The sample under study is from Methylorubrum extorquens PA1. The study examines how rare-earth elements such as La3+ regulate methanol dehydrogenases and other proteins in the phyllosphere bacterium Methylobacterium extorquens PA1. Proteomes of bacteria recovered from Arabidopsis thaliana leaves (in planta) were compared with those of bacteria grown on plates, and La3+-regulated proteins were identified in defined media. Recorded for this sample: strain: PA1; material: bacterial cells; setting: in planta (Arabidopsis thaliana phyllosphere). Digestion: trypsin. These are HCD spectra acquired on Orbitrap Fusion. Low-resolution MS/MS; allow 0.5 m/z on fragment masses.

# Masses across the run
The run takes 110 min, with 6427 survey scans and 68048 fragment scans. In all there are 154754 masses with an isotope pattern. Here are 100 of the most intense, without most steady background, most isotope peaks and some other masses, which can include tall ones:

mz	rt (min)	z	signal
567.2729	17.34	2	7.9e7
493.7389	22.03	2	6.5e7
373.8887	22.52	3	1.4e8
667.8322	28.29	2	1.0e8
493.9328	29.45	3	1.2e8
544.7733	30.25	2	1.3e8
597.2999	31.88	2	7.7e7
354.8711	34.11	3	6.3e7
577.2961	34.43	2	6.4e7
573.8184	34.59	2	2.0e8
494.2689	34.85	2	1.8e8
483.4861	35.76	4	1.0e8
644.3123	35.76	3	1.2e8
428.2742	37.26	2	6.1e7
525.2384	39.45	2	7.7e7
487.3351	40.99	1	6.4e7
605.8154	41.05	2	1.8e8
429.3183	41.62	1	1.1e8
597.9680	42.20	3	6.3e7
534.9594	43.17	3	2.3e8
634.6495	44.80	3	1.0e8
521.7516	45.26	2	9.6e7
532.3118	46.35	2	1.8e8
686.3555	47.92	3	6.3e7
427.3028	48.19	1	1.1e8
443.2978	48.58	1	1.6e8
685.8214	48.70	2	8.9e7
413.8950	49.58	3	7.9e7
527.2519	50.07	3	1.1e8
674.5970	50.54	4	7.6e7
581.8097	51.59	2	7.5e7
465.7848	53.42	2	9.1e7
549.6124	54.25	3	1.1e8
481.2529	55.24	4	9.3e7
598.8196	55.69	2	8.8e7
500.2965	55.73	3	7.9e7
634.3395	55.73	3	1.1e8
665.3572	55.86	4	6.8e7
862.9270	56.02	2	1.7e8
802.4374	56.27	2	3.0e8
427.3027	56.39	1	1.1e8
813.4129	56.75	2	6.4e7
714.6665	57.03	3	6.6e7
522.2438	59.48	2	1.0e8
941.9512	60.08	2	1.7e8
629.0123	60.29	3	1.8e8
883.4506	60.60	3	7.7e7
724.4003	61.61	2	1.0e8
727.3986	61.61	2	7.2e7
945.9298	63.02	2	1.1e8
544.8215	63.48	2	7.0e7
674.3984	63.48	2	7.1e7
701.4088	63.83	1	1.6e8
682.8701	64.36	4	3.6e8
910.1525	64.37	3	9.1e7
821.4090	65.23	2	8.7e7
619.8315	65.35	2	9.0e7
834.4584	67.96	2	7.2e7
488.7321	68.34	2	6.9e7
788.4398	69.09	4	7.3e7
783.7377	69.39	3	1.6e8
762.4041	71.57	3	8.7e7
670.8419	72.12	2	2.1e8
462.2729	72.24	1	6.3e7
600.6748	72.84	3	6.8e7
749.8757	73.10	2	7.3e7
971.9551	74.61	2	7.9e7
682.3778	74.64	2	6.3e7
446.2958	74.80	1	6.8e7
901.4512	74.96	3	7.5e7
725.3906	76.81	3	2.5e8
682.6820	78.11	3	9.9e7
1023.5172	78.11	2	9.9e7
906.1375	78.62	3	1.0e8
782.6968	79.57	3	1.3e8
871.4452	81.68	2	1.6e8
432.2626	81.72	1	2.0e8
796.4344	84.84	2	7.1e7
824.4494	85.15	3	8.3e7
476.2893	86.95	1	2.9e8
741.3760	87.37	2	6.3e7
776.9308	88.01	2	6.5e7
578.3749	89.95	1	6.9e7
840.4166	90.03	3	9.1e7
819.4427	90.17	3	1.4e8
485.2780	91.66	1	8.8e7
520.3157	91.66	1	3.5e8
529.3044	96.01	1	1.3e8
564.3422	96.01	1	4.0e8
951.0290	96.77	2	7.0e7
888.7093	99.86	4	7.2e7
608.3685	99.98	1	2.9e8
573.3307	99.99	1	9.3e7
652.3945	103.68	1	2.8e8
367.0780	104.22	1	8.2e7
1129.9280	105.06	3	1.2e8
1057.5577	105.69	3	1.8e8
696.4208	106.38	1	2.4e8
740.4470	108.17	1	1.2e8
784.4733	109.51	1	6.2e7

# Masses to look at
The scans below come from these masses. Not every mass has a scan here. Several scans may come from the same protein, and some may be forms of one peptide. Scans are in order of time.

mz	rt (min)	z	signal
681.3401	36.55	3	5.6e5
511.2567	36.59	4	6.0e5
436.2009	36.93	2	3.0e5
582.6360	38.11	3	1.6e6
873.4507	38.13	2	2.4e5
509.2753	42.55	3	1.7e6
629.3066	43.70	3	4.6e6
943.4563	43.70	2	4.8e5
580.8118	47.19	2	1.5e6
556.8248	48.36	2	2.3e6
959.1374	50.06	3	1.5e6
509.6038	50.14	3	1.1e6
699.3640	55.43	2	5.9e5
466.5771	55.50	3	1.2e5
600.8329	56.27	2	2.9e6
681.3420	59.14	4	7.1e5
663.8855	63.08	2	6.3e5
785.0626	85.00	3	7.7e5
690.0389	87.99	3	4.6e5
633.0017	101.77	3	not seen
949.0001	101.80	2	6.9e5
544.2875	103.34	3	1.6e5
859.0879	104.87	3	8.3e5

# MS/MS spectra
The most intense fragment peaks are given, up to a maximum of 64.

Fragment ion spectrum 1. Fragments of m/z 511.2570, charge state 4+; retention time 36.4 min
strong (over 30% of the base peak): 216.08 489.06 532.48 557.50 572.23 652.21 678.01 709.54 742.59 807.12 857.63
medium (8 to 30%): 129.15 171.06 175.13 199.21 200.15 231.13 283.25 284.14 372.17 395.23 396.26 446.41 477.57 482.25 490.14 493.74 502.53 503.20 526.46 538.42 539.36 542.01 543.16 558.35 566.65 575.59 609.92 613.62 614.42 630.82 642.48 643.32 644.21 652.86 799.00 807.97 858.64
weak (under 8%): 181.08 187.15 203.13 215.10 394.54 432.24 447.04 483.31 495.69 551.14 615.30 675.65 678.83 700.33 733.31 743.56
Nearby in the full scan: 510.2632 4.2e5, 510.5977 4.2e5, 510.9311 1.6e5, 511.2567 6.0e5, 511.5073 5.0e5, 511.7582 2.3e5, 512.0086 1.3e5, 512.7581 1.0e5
Annotation:
m/z 175.13: y1
m/z 283.25: y4++
m/z 396.26: y6++
m/z 489.06: y8++
m/z 557.50: y9++
m/z 372.17: y9+++
m/z 678.01: y11++
m/z 742.59: y12++
m/z 807.12: y13++
m/z 538.42: y13+++
m/z 857.63: y14++
m/z 572.23: y14+++
m/z 609.92: y15+++
m/z 216.08: b2
Candidate: TNITEEQLHNAPEFSRR (very strong)
From: PRC-barrel domain protein (TK0001_5058, A0A1P8QJI8, Methylorubrum extorquens)

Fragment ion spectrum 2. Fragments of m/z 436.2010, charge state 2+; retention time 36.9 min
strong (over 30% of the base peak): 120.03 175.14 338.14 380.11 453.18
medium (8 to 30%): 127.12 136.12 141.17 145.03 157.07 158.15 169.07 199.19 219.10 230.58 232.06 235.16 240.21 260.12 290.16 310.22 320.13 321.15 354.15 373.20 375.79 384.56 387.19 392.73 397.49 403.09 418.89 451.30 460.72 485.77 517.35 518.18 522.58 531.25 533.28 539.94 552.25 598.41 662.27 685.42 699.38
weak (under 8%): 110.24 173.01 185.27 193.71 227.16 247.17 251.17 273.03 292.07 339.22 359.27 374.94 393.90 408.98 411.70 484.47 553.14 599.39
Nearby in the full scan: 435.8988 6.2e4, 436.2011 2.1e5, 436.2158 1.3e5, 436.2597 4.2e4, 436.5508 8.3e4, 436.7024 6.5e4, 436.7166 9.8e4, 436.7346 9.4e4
Annotation:
m/z 175.14: y1
m/z 338.14: y2
m/z 453.18: y3
m/z 552.25: y4
m/z 699.38: y5
m/z 173.01: b2
m/z 320.13: b3
m/z 157.07: y1-H2O
m/z 321.15: y2-NH3
m/z 145.03: a2
m/z 292.07: a3
m/z 120.03: Imm-F
m/z 136.12: Imm-Y
m/z 553.14: y4 M+1
Candidate: GDFVDYR (very strong)
From: Alpha/beta fold hydrolase (KEC54_23905, A0AAX3WEM2, Methylorubrum extorquens)

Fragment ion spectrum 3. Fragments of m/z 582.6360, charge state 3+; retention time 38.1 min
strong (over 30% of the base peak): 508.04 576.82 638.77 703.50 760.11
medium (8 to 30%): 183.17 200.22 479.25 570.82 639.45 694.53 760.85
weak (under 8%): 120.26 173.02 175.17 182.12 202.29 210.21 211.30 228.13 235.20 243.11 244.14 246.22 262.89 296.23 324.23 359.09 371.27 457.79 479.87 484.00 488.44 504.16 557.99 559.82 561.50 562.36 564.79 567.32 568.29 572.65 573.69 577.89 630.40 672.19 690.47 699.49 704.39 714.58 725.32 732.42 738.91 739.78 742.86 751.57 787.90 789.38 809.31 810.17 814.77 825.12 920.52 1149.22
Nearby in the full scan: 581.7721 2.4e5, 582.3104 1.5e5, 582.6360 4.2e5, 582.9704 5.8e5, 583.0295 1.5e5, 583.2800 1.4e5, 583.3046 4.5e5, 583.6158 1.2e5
Annotation:
m/z 175.17: y1
m/z 371.27: y3
m/z 479.25: y10++
m/z 508.04: y11++
m/z 638.77: y13++
m/z 703.50: y14++
m/z 760.11: y15++
m/z 228.13: b2
m/z 732.42: b6
m/z 789.38: b7
m/z 694.53: y14-H2O++
m/z 210.21: b2-H2O
m/z 324.23: b3-NH3
m/z 568.29: b5-NH3
m/z 200.22: a2
m/z 576.82: prec-H2O+++
Candidate: QVIEDFGGGTASGRPVR (very strong)
From: Formate dehydrogenase (KEC54_25360, A0AAX3WHX1, Methylorubrum extorquens)

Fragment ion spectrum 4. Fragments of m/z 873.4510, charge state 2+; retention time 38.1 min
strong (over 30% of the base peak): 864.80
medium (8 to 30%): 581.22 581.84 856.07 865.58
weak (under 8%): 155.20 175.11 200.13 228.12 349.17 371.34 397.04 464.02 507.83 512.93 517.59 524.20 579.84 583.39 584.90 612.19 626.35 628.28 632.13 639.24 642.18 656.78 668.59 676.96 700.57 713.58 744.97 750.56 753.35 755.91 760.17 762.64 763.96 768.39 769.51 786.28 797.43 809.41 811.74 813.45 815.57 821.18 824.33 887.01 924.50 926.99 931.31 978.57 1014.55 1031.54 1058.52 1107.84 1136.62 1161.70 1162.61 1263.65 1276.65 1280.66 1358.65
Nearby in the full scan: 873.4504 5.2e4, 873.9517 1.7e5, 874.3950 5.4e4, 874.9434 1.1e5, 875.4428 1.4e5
Same neutral mass as scan 3, at another charge and at about the same time. Recurring here: scan 3's b2, y1 and y3.
Annotation:
m/z 175.11: y1
m/z 371.34: y3
m/z 1014.55: y11
m/z 1161.70: y12
m/z 581.22: y12++
m/z 1276.65: y13
m/z 228.12: b2
m/z 1162.61: b12
m/z 1058.52: b11-NH3
m/z 1358.65: b14-NH3
m/z 200.13: a2
m/z 864.80: prec-H2O++
Candidate: QVIEDFGGGTASGRPVR (very strong)
From: Formate dehydrogenase (KEC54_25360, A0AAX3WHX1, Methylorubrum extorquens)

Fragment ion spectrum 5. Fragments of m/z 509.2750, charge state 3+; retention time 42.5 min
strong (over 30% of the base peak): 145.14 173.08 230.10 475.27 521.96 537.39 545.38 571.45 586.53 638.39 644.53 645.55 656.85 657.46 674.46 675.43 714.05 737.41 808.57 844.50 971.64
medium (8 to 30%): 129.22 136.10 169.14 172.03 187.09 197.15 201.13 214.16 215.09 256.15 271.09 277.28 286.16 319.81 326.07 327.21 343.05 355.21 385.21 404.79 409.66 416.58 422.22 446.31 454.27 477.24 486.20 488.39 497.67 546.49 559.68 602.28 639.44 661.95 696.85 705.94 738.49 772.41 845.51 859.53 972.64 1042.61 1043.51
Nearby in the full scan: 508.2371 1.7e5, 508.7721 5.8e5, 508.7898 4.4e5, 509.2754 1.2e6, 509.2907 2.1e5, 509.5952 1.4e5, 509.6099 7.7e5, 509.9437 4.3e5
Annotation:
m/z 537.39: y4
m/z 638.39: y5
m/z 319.81: y5++
m/z 737.41: y6
m/z 808.57: y7
m/z 404.79: y7++
m/z 971.64: y8
m/z 1042.61: y9
m/z 521.96: y9++
m/z 571.45: y10++
m/z 656.85: y12++
m/z 714.05: y13++
m/z 214.16: b2
m/z 271.09: b3
m/z 385.21: b4
m/z 197.15: b2-NH3
m/z 486.20: y8++ or b10-H2O++
m/z 136.10: Imm-Y
m/z 639.44: y5 M+1
m/z 738.49: y6 M+1
m/z 972.64: y8 M+1
Candidate: VNGNVAYAVTSFRK (very strong)
From: PRC-barrel domain protein (TK0001_5058, A0A1P8QJI8, Methylorubrum extorquens)

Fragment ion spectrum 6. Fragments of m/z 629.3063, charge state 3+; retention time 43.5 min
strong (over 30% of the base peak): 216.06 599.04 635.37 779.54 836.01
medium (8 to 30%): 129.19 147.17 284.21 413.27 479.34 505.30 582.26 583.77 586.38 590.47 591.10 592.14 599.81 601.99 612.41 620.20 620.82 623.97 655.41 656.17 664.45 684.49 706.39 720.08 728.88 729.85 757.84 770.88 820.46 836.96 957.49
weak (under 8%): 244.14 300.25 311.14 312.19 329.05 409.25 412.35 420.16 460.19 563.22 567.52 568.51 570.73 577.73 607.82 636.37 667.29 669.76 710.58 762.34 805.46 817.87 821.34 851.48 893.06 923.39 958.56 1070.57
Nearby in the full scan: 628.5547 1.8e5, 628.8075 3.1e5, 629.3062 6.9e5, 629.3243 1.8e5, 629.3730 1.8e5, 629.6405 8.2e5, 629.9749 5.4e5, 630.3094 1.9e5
Compared with scan 1, the neutral mass is about 156.10 Da lighter. The peaks in common include scan 1's b2. Shifted by that mass, divided by the ion's charge: scan 1's y9++ to 479.34 (y8++ here), y12++ to 664.45 (y11++ here), y13++ to 728.88 (y12++ here), y14++ to 779.54 (y13++ here).
Annotation:
m/z 409.25: y3
m/z 635.37: y5
m/z 706.39: y6
m/z 820.46: y7
m/z 957.49: y8
m/z 479.34: y8++
m/z 1070.57: y9
m/z 664.45: y11++
m/z 728.88: y12++
m/z 779.54: y13++
m/z 836.01: y14++
m/z 893.06: y15++
m/z 216.06: b2
m/z 244.14: y2-H2O
m/z 655.41: y11-H2O++
m/z 720.08: y12-H2O++
m/z 311.14: b3-H2O
m/z 413.27: b4-NH3
m/z 591.10: b10++ or y10-H2O++
m/z 636.37: y5 M+1
m/z 821.34: y7 M+1
m/z 958.56: y8 M+1
Candidate: TNITEEQLHNAPEFSR (very strong)
From: PRC-barrel domain protein (TK0001_5058, A0A1P8QJI8, Methylorubrum extorquens)

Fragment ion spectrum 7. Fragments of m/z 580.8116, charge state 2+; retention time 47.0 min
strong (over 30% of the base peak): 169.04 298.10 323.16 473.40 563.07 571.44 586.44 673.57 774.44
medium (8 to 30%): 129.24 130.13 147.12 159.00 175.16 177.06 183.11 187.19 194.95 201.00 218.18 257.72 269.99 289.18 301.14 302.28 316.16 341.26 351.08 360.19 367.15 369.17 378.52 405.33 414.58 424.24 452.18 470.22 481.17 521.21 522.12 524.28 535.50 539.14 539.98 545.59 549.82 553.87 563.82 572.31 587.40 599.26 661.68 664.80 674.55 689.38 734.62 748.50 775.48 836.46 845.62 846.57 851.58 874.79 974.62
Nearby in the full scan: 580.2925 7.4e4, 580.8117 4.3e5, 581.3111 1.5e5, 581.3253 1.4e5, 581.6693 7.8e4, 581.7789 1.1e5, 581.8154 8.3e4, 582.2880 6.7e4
Annotation:
m/z 147.12: y1
m/z 218.18: y2
m/z 289.18: y3
m/z 360.19: y4
m/z 473.40: y5
m/z 586.44: y6
m/z 673.57: y7
m/z 774.44: y8
m/z 845.62: y9
m/z 974.62: y10
m/z 187.19: b2
m/z 316.16: b3
m/z 129.24: y1-H2O
m/z 130.13: y1-NH3
m/z 169.04: b2-H2O
m/z 298.10: b3-H2O
m/z 369.17: b4-H2O
m/z 470.22: b5-H2O
m/z 159.00: a2
m/z 571.44: prec-H2O++
m/z 587.40: y6 M+1
m/z 674.55: y7 M+1
m/z 775.48: y8 M+1
m/z 846.57: y9 M+1
Candidate: EGEATSLLAAAK (very strong)
From: Lipoprotein (KEC54_15060, A0AAX3W8Y5, Methylorubrum extorquens)

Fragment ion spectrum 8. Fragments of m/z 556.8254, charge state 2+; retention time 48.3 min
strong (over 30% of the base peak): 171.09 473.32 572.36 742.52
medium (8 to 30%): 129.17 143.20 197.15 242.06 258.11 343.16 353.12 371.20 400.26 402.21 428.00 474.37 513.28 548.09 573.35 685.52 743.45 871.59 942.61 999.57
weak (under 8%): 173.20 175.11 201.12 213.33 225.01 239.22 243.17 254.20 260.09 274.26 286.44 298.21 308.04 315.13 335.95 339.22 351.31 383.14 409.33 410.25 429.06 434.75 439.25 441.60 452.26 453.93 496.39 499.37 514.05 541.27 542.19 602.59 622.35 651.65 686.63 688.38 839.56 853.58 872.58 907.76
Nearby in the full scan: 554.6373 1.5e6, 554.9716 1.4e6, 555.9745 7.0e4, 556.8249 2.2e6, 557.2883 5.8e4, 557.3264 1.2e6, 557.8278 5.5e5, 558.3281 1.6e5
Annotation:
m/z 175.11: y1
m/z 274.26: y2
m/z 402.21: y3
m/z 473.32: y4
m/z 572.36: y5
m/z 685.52: y6
m/z 742.52: y7
m/z 871.59: y8
m/z 942.61: y9
m/z 999.57: y10
m/z 171.09: b2
m/z 242.06: b3
m/z 371.20: b4
m/z 541.27: b6
m/z 839.56: b9
m/z 853.58: y8-H2O
m/z 353.12: b4-H2O
m/z 410.25: b5-H2O
m/z 622.35: b7-H2O
m/z 143.20: a2
m/z 343.16: a4
m/z 400.26: a5
m/z 513.28: a6
m/z 548.09: prec-H2O++
m/z 474.37: y4 M+1
m/z 573.35: y5 M+1
m/z 686.63: y6 M+1
m/z 743.45: y7 M+1
m/z 872.58: y8 M+1
Candidate: LGAEGIVAQVR (very strong)
From: Formate dehydrogenase (KEC54_25360, A0AAX3WHX1, Methylorubrum extorquens)

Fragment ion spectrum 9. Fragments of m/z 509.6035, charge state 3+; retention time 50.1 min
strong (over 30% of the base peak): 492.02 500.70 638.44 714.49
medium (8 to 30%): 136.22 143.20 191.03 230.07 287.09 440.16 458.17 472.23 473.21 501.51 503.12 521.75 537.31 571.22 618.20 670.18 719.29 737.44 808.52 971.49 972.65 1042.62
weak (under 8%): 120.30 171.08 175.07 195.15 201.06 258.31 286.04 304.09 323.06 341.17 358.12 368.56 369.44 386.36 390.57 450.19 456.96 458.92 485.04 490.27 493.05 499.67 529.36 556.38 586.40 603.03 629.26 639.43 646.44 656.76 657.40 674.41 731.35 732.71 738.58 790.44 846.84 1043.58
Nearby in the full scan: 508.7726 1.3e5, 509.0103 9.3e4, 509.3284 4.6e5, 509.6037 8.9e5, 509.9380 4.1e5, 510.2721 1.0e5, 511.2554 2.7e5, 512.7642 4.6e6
Compared with scan 5, the neutral mass is about 0.99 Da heavier. The peaks in common include that scan's y5, y6, y7, y8, y9, y9++, y10++ and y13++.
Annotation:
m/z 537.31: y4
m/z 638.44: y5
m/z 737.44: y6
m/z 808.52: y7
m/z 971.49: y8
m/z 1042.62: y9
m/z 521.75: y9++
m/z 571.22: y10++
m/z 714.49: y13++
m/z 556.38: b6
m/z 719.29: b7
m/z 136.22: Imm-Y
m/z 639.43: y5 M+1
m/z 738.58: y6 M+1
m/z 972.65: y8 M+1
m/z 1043.58: y9 M+1
Candidate: VN[Deamidated]GNVAYAVTSFRK (strong) / VNGN[Deamidated]VAYAVTSFRK (very weak)
From: PRC-barrel domain protein (TK0001_5058, A0A1P8QJI8, Methylorubrum extorquens)

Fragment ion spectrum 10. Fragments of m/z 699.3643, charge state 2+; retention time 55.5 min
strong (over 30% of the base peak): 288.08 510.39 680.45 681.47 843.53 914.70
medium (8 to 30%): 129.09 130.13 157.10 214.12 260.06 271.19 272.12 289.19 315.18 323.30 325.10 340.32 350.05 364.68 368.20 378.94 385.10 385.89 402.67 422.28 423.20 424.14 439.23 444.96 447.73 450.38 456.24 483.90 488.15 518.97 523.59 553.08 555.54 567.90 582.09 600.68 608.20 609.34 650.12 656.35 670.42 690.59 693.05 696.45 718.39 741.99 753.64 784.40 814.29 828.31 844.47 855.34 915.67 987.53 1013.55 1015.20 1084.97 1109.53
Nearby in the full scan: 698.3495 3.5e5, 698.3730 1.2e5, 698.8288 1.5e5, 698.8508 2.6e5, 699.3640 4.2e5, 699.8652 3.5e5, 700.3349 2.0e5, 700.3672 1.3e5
Compared with scan 5, the neutral mass is about 128.09 Da lighter. The peaks in common include that scan's b2, b3 and b4. Shifted by that mass: scan 5's y5 to 510.39 (y4 here), y6 to 609.34 (y5 here), y7 to 680.45 (y6 here), y8 to 843.53 (y7 here), y9 to 914.70 (y8 here).
Annotation:
m/z 510.39: y4
m/z 609.34: y5
m/z 680.45: y6
m/z 843.53: y7
m/z 422.28: y7++
m/z 914.70: y8
m/z 1013.55: y9
m/z 650.12: y12++
m/z 214.12: b2
m/z 271.19: b3
m/z 385.10: b4
m/z 718.39: b7
m/z 157.10: y1-H2O
m/z 368.20: b4-NH3
m/z 456.24: a5
m/z 555.54: b6 or y10-H2O++
m/z 690.59: prec-H2O++
m/z 844.47: y7 M+1
m/z 915.67: y8 M+1
Candidate: VNGNVAYAVTSFR (very strong)
From: PRC-barrel domain protein (TK0001_5058, A0A1P8QJI8, Methylorubrum extorquens)

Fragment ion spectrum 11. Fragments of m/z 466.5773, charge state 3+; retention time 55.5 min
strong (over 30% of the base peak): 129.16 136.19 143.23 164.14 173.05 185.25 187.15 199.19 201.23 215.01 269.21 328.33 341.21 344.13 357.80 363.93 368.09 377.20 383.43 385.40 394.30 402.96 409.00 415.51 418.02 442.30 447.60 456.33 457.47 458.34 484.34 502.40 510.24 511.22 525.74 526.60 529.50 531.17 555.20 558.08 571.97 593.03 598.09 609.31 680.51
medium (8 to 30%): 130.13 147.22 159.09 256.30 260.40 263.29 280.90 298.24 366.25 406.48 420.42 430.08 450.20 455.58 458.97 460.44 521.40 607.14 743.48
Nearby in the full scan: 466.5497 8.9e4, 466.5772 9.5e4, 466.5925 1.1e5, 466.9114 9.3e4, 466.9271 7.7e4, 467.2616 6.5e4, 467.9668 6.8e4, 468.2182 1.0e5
Compared with scan 5, this peptide measures about 128.09 Da lighter. Moved by the same mass, divided by the ion's charge: that scan's y4 to 409.00 (y3 here), y5 to 510.24 (y4 here), y6 to 609.31 (y5 here), y12++ to 593.03 (y11++ here).
Annotation:
m/z 409.00: y3
m/z 510.24: y4
m/z 609.31: y5
m/z 593.03: y11++
m/z 484.34: b5
m/z 555.20: b6
m/z 136.19: Imm-Y
Candidate: VNGNVAYAVTSFR (very strong)
From: PRC-barrel domain protein (TK0001_5058, A0A1P8QJI8, Methylorubrum extorquens)

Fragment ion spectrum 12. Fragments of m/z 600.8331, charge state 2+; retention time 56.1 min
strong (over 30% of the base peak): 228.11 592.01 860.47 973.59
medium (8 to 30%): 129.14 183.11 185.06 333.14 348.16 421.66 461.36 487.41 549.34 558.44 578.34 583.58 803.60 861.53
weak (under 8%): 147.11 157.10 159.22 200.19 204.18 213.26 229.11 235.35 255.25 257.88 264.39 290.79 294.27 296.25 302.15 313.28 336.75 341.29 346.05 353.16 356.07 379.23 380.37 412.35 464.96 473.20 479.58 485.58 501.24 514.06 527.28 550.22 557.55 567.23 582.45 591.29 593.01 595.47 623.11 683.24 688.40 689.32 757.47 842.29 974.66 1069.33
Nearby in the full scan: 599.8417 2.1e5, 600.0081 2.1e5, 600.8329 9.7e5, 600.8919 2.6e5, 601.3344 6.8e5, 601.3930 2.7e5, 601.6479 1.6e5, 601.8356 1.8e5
Annotation:
m/z 147.11: y1
m/z 204.18: y2
m/z 348.16: y4
m/z 461.36: y5
m/z 688.40: y7
m/z 803.60: y8
m/z 860.47: y9
m/z 973.59: y10
m/z 487.41: y10++
m/z 129.14: b2
m/z 228.11: b3
m/z 341.29: b4
m/z 380.37: b5-H2O
m/z 200.19: a3
m/z 313.28: a4
m/z 592.01: prec-H2O++
m/z 861.53: y9 M+1
m/z 974.66: y10 M+1
Candidate: AGVLGDNILGSGK (very strong)
From: Formate dehydrogenase (KEC54_25360, A0AAX3WHX1, Methylorubrum extorquens)

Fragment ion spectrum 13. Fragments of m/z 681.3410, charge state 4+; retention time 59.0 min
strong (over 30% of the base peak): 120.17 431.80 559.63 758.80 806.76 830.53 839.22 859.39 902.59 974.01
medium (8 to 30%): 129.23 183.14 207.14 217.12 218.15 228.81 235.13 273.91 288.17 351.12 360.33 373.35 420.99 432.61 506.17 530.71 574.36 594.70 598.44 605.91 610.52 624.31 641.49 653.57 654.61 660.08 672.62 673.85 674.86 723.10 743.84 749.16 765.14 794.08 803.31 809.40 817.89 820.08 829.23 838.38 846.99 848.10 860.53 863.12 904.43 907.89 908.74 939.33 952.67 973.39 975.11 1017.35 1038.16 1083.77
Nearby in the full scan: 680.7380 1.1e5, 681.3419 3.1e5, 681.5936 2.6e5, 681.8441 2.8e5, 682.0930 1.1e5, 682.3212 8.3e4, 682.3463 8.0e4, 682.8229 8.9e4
Annotation:
m/z 360.33: y4
m/z 723.10: y15++
m/z 758.80: y16++
m/z 838.38: y17++
m/z 559.63: y17+++
m/z 902.59: y19++
m/z 973.39: y21++
m/z 806.76: y25+++
m/z 235.13: b2
m/z 420.99: b4
m/z 939.33: b19++
m/z 217.12: b2-H2O
m/z 288.17: b3-H2O
m/z 207.14: a2
m/z 506.17: y16+++ or a5
m/z 830.53: y26+++ or b8-H2O
m/z 859.39: y27+++ or b27+++
m/z 120.17: Imm-F
Candidate: FSADLDKAAGAC[Carbamidomethyl]AAGREGEATSLLAAAK (very strong)
From: Lipoprotein (KEC54_15060, A0AAX3W8Y5, Methylorubrum extorquens)

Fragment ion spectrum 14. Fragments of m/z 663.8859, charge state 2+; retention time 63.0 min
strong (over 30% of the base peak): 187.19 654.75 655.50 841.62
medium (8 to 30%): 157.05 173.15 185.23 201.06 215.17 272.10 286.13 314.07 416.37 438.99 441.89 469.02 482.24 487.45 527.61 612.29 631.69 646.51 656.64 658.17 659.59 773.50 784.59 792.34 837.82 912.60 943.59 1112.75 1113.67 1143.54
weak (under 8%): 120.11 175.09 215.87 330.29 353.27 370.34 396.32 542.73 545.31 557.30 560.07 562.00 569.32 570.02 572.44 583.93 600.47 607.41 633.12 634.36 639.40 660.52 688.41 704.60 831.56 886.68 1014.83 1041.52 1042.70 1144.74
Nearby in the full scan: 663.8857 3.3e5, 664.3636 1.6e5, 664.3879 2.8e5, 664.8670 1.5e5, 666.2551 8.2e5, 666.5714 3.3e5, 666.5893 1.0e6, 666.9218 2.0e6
Annotation:
m/z 416.37: y4
m/z 487.45: y5
m/z 600.47: y6
m/z 784.59: y8
m/z 841.62: y9
m/z 912.60: y10
m/z 1041.52: y11
m/z 1112.75: y12
m/z 215.17: b2
m/z 286.13: b3
m/z 187.19: a2
m/z 654.75: prec-H2O++
m/z 1113.67: y12 M+1
Candidate: TLAEAGPSIAGLVK (very strong)
From: MCE family protein (KEC54_04460, A0A1P8QK54, Methylorubrum extorquens)

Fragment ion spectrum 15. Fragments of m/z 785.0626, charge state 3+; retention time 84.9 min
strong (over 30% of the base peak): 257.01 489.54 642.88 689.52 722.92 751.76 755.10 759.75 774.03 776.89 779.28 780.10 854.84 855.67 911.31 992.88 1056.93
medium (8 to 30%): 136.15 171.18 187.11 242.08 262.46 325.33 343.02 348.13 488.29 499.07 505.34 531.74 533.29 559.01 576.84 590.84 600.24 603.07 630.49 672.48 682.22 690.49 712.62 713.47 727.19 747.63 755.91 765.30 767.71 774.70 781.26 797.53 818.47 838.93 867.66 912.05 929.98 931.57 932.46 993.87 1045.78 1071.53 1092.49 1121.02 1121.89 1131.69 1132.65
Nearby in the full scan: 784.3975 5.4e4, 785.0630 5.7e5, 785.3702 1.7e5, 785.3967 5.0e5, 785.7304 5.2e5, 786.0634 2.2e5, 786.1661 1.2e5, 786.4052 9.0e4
Annotation:
m/z 489.54: y4
m/z 689.52: y6
m/z 818.47: y7
m/z 931.57: y8
m/z 1131.69: y10
m/z 774.70: y14++
m/z 854.84: y15++
m/z 911.31: y16++
m/z 992.88: y17++
m/z 1056.93: y19++
m/z 1092.49: y20++
m/z 1121.02: y21++
m/z 747.63: y21+++
m/z 171.18: b2
m/z 242.08: b3
m/z 533.29: b6
m/z 603.07: b12-H2O++
m/z 759.75: b15-H2O++
m/z 867.66: b17-H2O++
m/z 505.34: a6
m/z 672.48: y6-NH3 or y12-H2O++
m/z 779.28: prec-H2O+++
m/z 136.15: Imm-Y
m/z 690.49: y6 M+1
Candidate: LGAGAYIC[Carbamidomethyl]GEETSLLESLEGKR (very strong)
From: Formate dehydrogenase (KEC54_25360, A0AAX3WHX1, Methylorubrum extorquens)

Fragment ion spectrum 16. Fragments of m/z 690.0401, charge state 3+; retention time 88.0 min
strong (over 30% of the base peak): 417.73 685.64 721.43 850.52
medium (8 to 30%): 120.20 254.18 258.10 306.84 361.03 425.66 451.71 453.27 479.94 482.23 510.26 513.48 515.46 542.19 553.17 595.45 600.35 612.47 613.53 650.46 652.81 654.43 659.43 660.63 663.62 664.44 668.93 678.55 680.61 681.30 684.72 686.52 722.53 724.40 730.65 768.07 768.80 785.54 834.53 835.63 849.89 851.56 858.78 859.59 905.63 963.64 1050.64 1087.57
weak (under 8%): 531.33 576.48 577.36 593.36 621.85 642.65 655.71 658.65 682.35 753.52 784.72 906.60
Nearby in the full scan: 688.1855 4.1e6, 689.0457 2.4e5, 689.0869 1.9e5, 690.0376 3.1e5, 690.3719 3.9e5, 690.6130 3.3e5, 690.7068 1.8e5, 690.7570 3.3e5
Annotation:
m/z 593.36: y5
m/z 753.52: y6
m/z 850.52: y7
m/z 963.64: y8
m/z 1050.64: y9
m/z 650.46: b7
m/z 721.43: b8
m/z 834.53: b9
m/z 417.73: b9++
m/z 905.63: b10
m/z 453.27: b10++
m/z 658.65: b14++
m/z 576.48: y5-NH3
m/z 722.53: b8 M+1
m/z 835.63: b9 M+1
m/z 851.56: y7 M+1
m/z 906.60: b10 M+1
Candidate: HGGVALDAIALSLPC[Carbamidomethyl]AYLAR (very strong)
From: Alpha/beta fold hydrolase (KEC54_23905, A0AAX3WEM2, Methylorubrum extorquens)

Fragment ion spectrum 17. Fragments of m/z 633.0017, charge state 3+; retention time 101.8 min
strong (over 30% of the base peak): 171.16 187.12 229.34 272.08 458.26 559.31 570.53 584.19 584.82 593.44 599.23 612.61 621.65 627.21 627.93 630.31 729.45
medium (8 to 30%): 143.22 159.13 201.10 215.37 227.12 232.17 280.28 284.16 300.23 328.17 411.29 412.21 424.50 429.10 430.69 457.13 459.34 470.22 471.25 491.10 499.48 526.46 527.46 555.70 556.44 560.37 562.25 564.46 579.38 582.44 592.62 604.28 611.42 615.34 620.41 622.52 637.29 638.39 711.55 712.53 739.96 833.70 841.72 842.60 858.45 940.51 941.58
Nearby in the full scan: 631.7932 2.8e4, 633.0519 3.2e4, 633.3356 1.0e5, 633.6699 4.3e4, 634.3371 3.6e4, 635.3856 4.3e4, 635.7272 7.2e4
Annotation:
m/z 232.17: y2
m/z 458.26: y4
m/z 559.31: y5
m/z 280.28: y5++
m/z 630.31: y6
m/z 729.45: y7
m/z 858.45: y8
m/z 593.44: y11++
m/z 171.16: b2
m/z 284.16: b3
m/z 940.51: b8
m/z 584.82: b10++
m/z 833.70: b15++
m/z 711.55: b13-H2O++
m/z 470.22: b4 or y9-H2O++
m/z 627.21: prec-H2O+++
m/z 159.13: Imm-W
m/z 459.34: y4 M+1
m/z 560.37: y5 M+1
Candidate: GLLWLEPMVEVATPEGR (very strong)
From: Formate dehydrogenase (KEC54_25360, A0AAX3WHX1, Methylorubrum extorquens)

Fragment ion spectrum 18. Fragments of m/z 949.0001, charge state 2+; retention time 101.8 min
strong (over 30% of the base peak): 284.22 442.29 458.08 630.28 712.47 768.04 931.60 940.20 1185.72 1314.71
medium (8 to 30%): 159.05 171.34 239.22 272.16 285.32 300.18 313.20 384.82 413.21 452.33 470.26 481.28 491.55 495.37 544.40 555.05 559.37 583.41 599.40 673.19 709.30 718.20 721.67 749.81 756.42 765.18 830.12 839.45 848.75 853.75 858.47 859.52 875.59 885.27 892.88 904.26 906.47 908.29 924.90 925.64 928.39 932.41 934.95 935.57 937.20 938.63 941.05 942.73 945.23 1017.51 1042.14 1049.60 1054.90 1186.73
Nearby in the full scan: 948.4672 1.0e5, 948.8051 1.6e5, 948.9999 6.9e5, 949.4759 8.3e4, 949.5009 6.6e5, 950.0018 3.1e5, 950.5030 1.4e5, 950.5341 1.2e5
The same neutral mass as scan 17, in a different charge state and at about the same time. Shared peaks include that scan's b2, b3, y4, y5, y6 and y8.
Annotation:
m/z 458.08: y4
m/z 559.37: y5
m/z 630.28: y6
m/z 858.47: y8
m/z 1185.72: y11
m/z 1314.71: y12
m/z 171.34: b2
m/z 284.22: b3
m/z 470.26: b4
m/z 583.41: b5
m/z 712.47: b6
m/z 452.33: b4-H2O
m/z 442.29: a4
m/z 940.20: prec-H2O++
m/z 159.05: Imm-W
m/z 859.52: y8 M+1
m/z 1186.73: y11 M+1
Candidate: GLLWLEPMVEVATPEGR (very strong)
From: Formate dehydrogenase (KEC54_25360, A0AAX3WHX1, Methylorubrum extorquens)

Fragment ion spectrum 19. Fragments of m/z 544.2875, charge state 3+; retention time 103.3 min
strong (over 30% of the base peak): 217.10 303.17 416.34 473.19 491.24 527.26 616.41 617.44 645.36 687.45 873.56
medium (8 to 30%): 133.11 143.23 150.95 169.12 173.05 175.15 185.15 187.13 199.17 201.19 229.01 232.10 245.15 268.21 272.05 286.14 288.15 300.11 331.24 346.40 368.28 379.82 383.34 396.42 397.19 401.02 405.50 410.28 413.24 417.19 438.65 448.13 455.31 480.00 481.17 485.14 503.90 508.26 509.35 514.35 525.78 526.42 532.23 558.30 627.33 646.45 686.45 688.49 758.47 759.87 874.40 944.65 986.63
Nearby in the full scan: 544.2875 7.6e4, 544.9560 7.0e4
Annotation:
m/z 175.15: y1
m/z 232.10: y2
m/z 303.17: y3
m/z 416.34: y4
m/z 616.41: y6
m/z 687.45: y7
m/z 986.63: y10
m/z 245.15: b2
m/z 532.23: b5
m/z 645.36: b6
m/z 473.19: b9++
m/z 508.26: b10++
m/z 627.33: b6-H2O
m/z 217.10: a2
m/z 758.47: y8 or b7
m/z 873.56: y9 or b8
m/z 417.19: y4 M+1
m/z 617.44: y6 M+1
m/z 646.45: b6 M+1
m/z 688.49: y7 M+1
Candidate: LMTDAILDAAAEIAGR (very strong)
From: Alpha/beta fold hydrolase (KEC54_23905, A0AAX3WEM2, Methylorubrum extorquens)

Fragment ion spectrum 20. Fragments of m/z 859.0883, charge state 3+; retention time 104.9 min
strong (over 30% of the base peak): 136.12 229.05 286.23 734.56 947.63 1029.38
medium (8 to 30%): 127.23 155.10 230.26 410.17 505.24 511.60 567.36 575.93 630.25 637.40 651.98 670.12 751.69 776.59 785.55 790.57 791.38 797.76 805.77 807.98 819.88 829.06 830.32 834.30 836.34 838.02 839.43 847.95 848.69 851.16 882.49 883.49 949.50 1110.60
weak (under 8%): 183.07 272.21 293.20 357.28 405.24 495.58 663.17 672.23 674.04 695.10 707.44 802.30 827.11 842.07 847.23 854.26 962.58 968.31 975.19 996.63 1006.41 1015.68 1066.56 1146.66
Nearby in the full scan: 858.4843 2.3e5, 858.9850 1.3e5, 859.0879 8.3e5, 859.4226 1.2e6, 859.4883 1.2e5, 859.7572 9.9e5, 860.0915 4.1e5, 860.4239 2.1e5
Annotation:
m/z 229.05: y2
m/z 286.23: y3
m/z 357.28: y4
m/z 883.49: y8
m/z 996.63: y9
m/z 272.21: b2
m/z 637.40: b5
m/z 790.57: b13++
m/z 847.23: b14++
m/z 882.49: b15++
m/z 838.02: b14-H2O++
m/z 136.12: Imm-Y
Candidate: RDDHLISGQEWELLAEYYAGPL (strong)
From: PRC-barrel domain protein (TK0001_5058, A0A1P8QJI8, Methylorubrum extorquens)

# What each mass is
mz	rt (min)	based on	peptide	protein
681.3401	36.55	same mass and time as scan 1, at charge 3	TNITEEQLHNAPEFSRR	PRC-barrel domain protein (A0A1P8QJI8)
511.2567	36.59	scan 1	TNITEEQLHNAPEFSRR	PRC-barrel domain protein (A0A1P8QJI8)
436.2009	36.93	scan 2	GDFVDYR	Alpha/beta fold hydrolase (A0AAX3WEM2)
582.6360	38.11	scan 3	QVIEDFGGGTASGRPVR	Formate dehydrogenase (A0AAX3WHX1)
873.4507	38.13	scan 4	QVIEDFGGGTASGRPVR	Formate dehydrogenase (A0AAX3WHX1)
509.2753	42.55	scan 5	VNGNVAYAVTSFRK	PRC-barrel domain protein (A0A1P8QJI8)
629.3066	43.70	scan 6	TNITEEQLHNAPEFSR	PRC-barrel domain protein (A0A1P8QJI8)
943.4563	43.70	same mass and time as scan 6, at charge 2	TNITEEQLHNAPEFSR	PRC-barrel domain protein (A0A1P8QJI8)
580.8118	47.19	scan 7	EGEATSLLAAAK	Lipoprotein (A0AAX3W8Y5)
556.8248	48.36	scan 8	LGAEGIVAQVR	Formate dehydrogenase (A0AAX3WHX1)
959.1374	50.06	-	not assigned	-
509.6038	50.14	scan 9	VN[Deamidated]GNVAYAVTSFRK (site uncertain)	PRC-barrel domain protein (A0A1P8QJI8)
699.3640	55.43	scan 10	VNGNVAYAVTSFR	PRC-barrel domain protein (A0A1P8QJI8)
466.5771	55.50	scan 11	VNGNVAYAVTSFR	PRC-barrel domain protein (A0A1P8QJI8)
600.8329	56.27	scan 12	AGVLGDNILGSGK	Formate dehydrogenase (A0AAX3WHX1)
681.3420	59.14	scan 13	FSADLDKAAGAC[Carbamidomethyl]AAGREGEATSLLAAAK	Lipoprotein (A0AAX3W8Y5)
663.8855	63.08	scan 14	TLAEAGPSIAGLVK	MCE family protein (A0A1P8QK54)
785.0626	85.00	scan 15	LGAGAYIC[Carbamidomethyl]GEETSLLESLEGKR	Formate dehydrogenase (A0AAX3WHX1)
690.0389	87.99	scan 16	HGGVALDAIALSLPC[Carbamidomethyl]AYLAR	Alpha/beta fold hydrolase (A0AAX3WEM2)
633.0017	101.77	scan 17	GLLWLEPMVEVATPEGR	Formate dehydrogenase (A0AAX3WHX1)
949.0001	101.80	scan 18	GLLWLEPMVEVATPEGR	Formate dehydrogenase (A0AAX3WHX1)
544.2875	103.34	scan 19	LMTDAILDAAAEIAGR	Alpha/beta fold hydrolase (A0AAX3WEM2)
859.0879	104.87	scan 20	RDDHLISGQEWELLAEYYAGPL	PRC-barrel domain protein (A0A1P8QJI8)

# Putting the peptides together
- Scans 1, 5, 6, 9, 10, 11 and 20: 5 peptides of PRC-barrel domain protein (TK0001_5058, A0A1P8QJI8, Methylorubrum extorquens). These scans cover residues 44-57 and 84-121 of its 121 residues.
- Scans 2, 16 and 19: 3 peptides of Alpha/beta fold hydrolase (KEC54_23905, A0AAX3WEM2, Methylorubrum extorquens). These scans cover residues 122-157 and 285-291 of its 342 residues.
- Scans 3, 4, 8, 12, 15, 17 and 18: 5 peptides of Formate dehydrogenase (KEC54_25360, A0AAX3WHX1, Methylorubrum extorquens). These scans cover residues 45-61, 136-146, 243-255, 263-284 and 362-378 of its 519 residues.
- Scans 7 and 13: 2 peptides of Lipoprotein (KEC54_15060, A0AAX3W8Y5, Methylorubrum extorquens). These scans cover residues 75-102 of its 108 residues.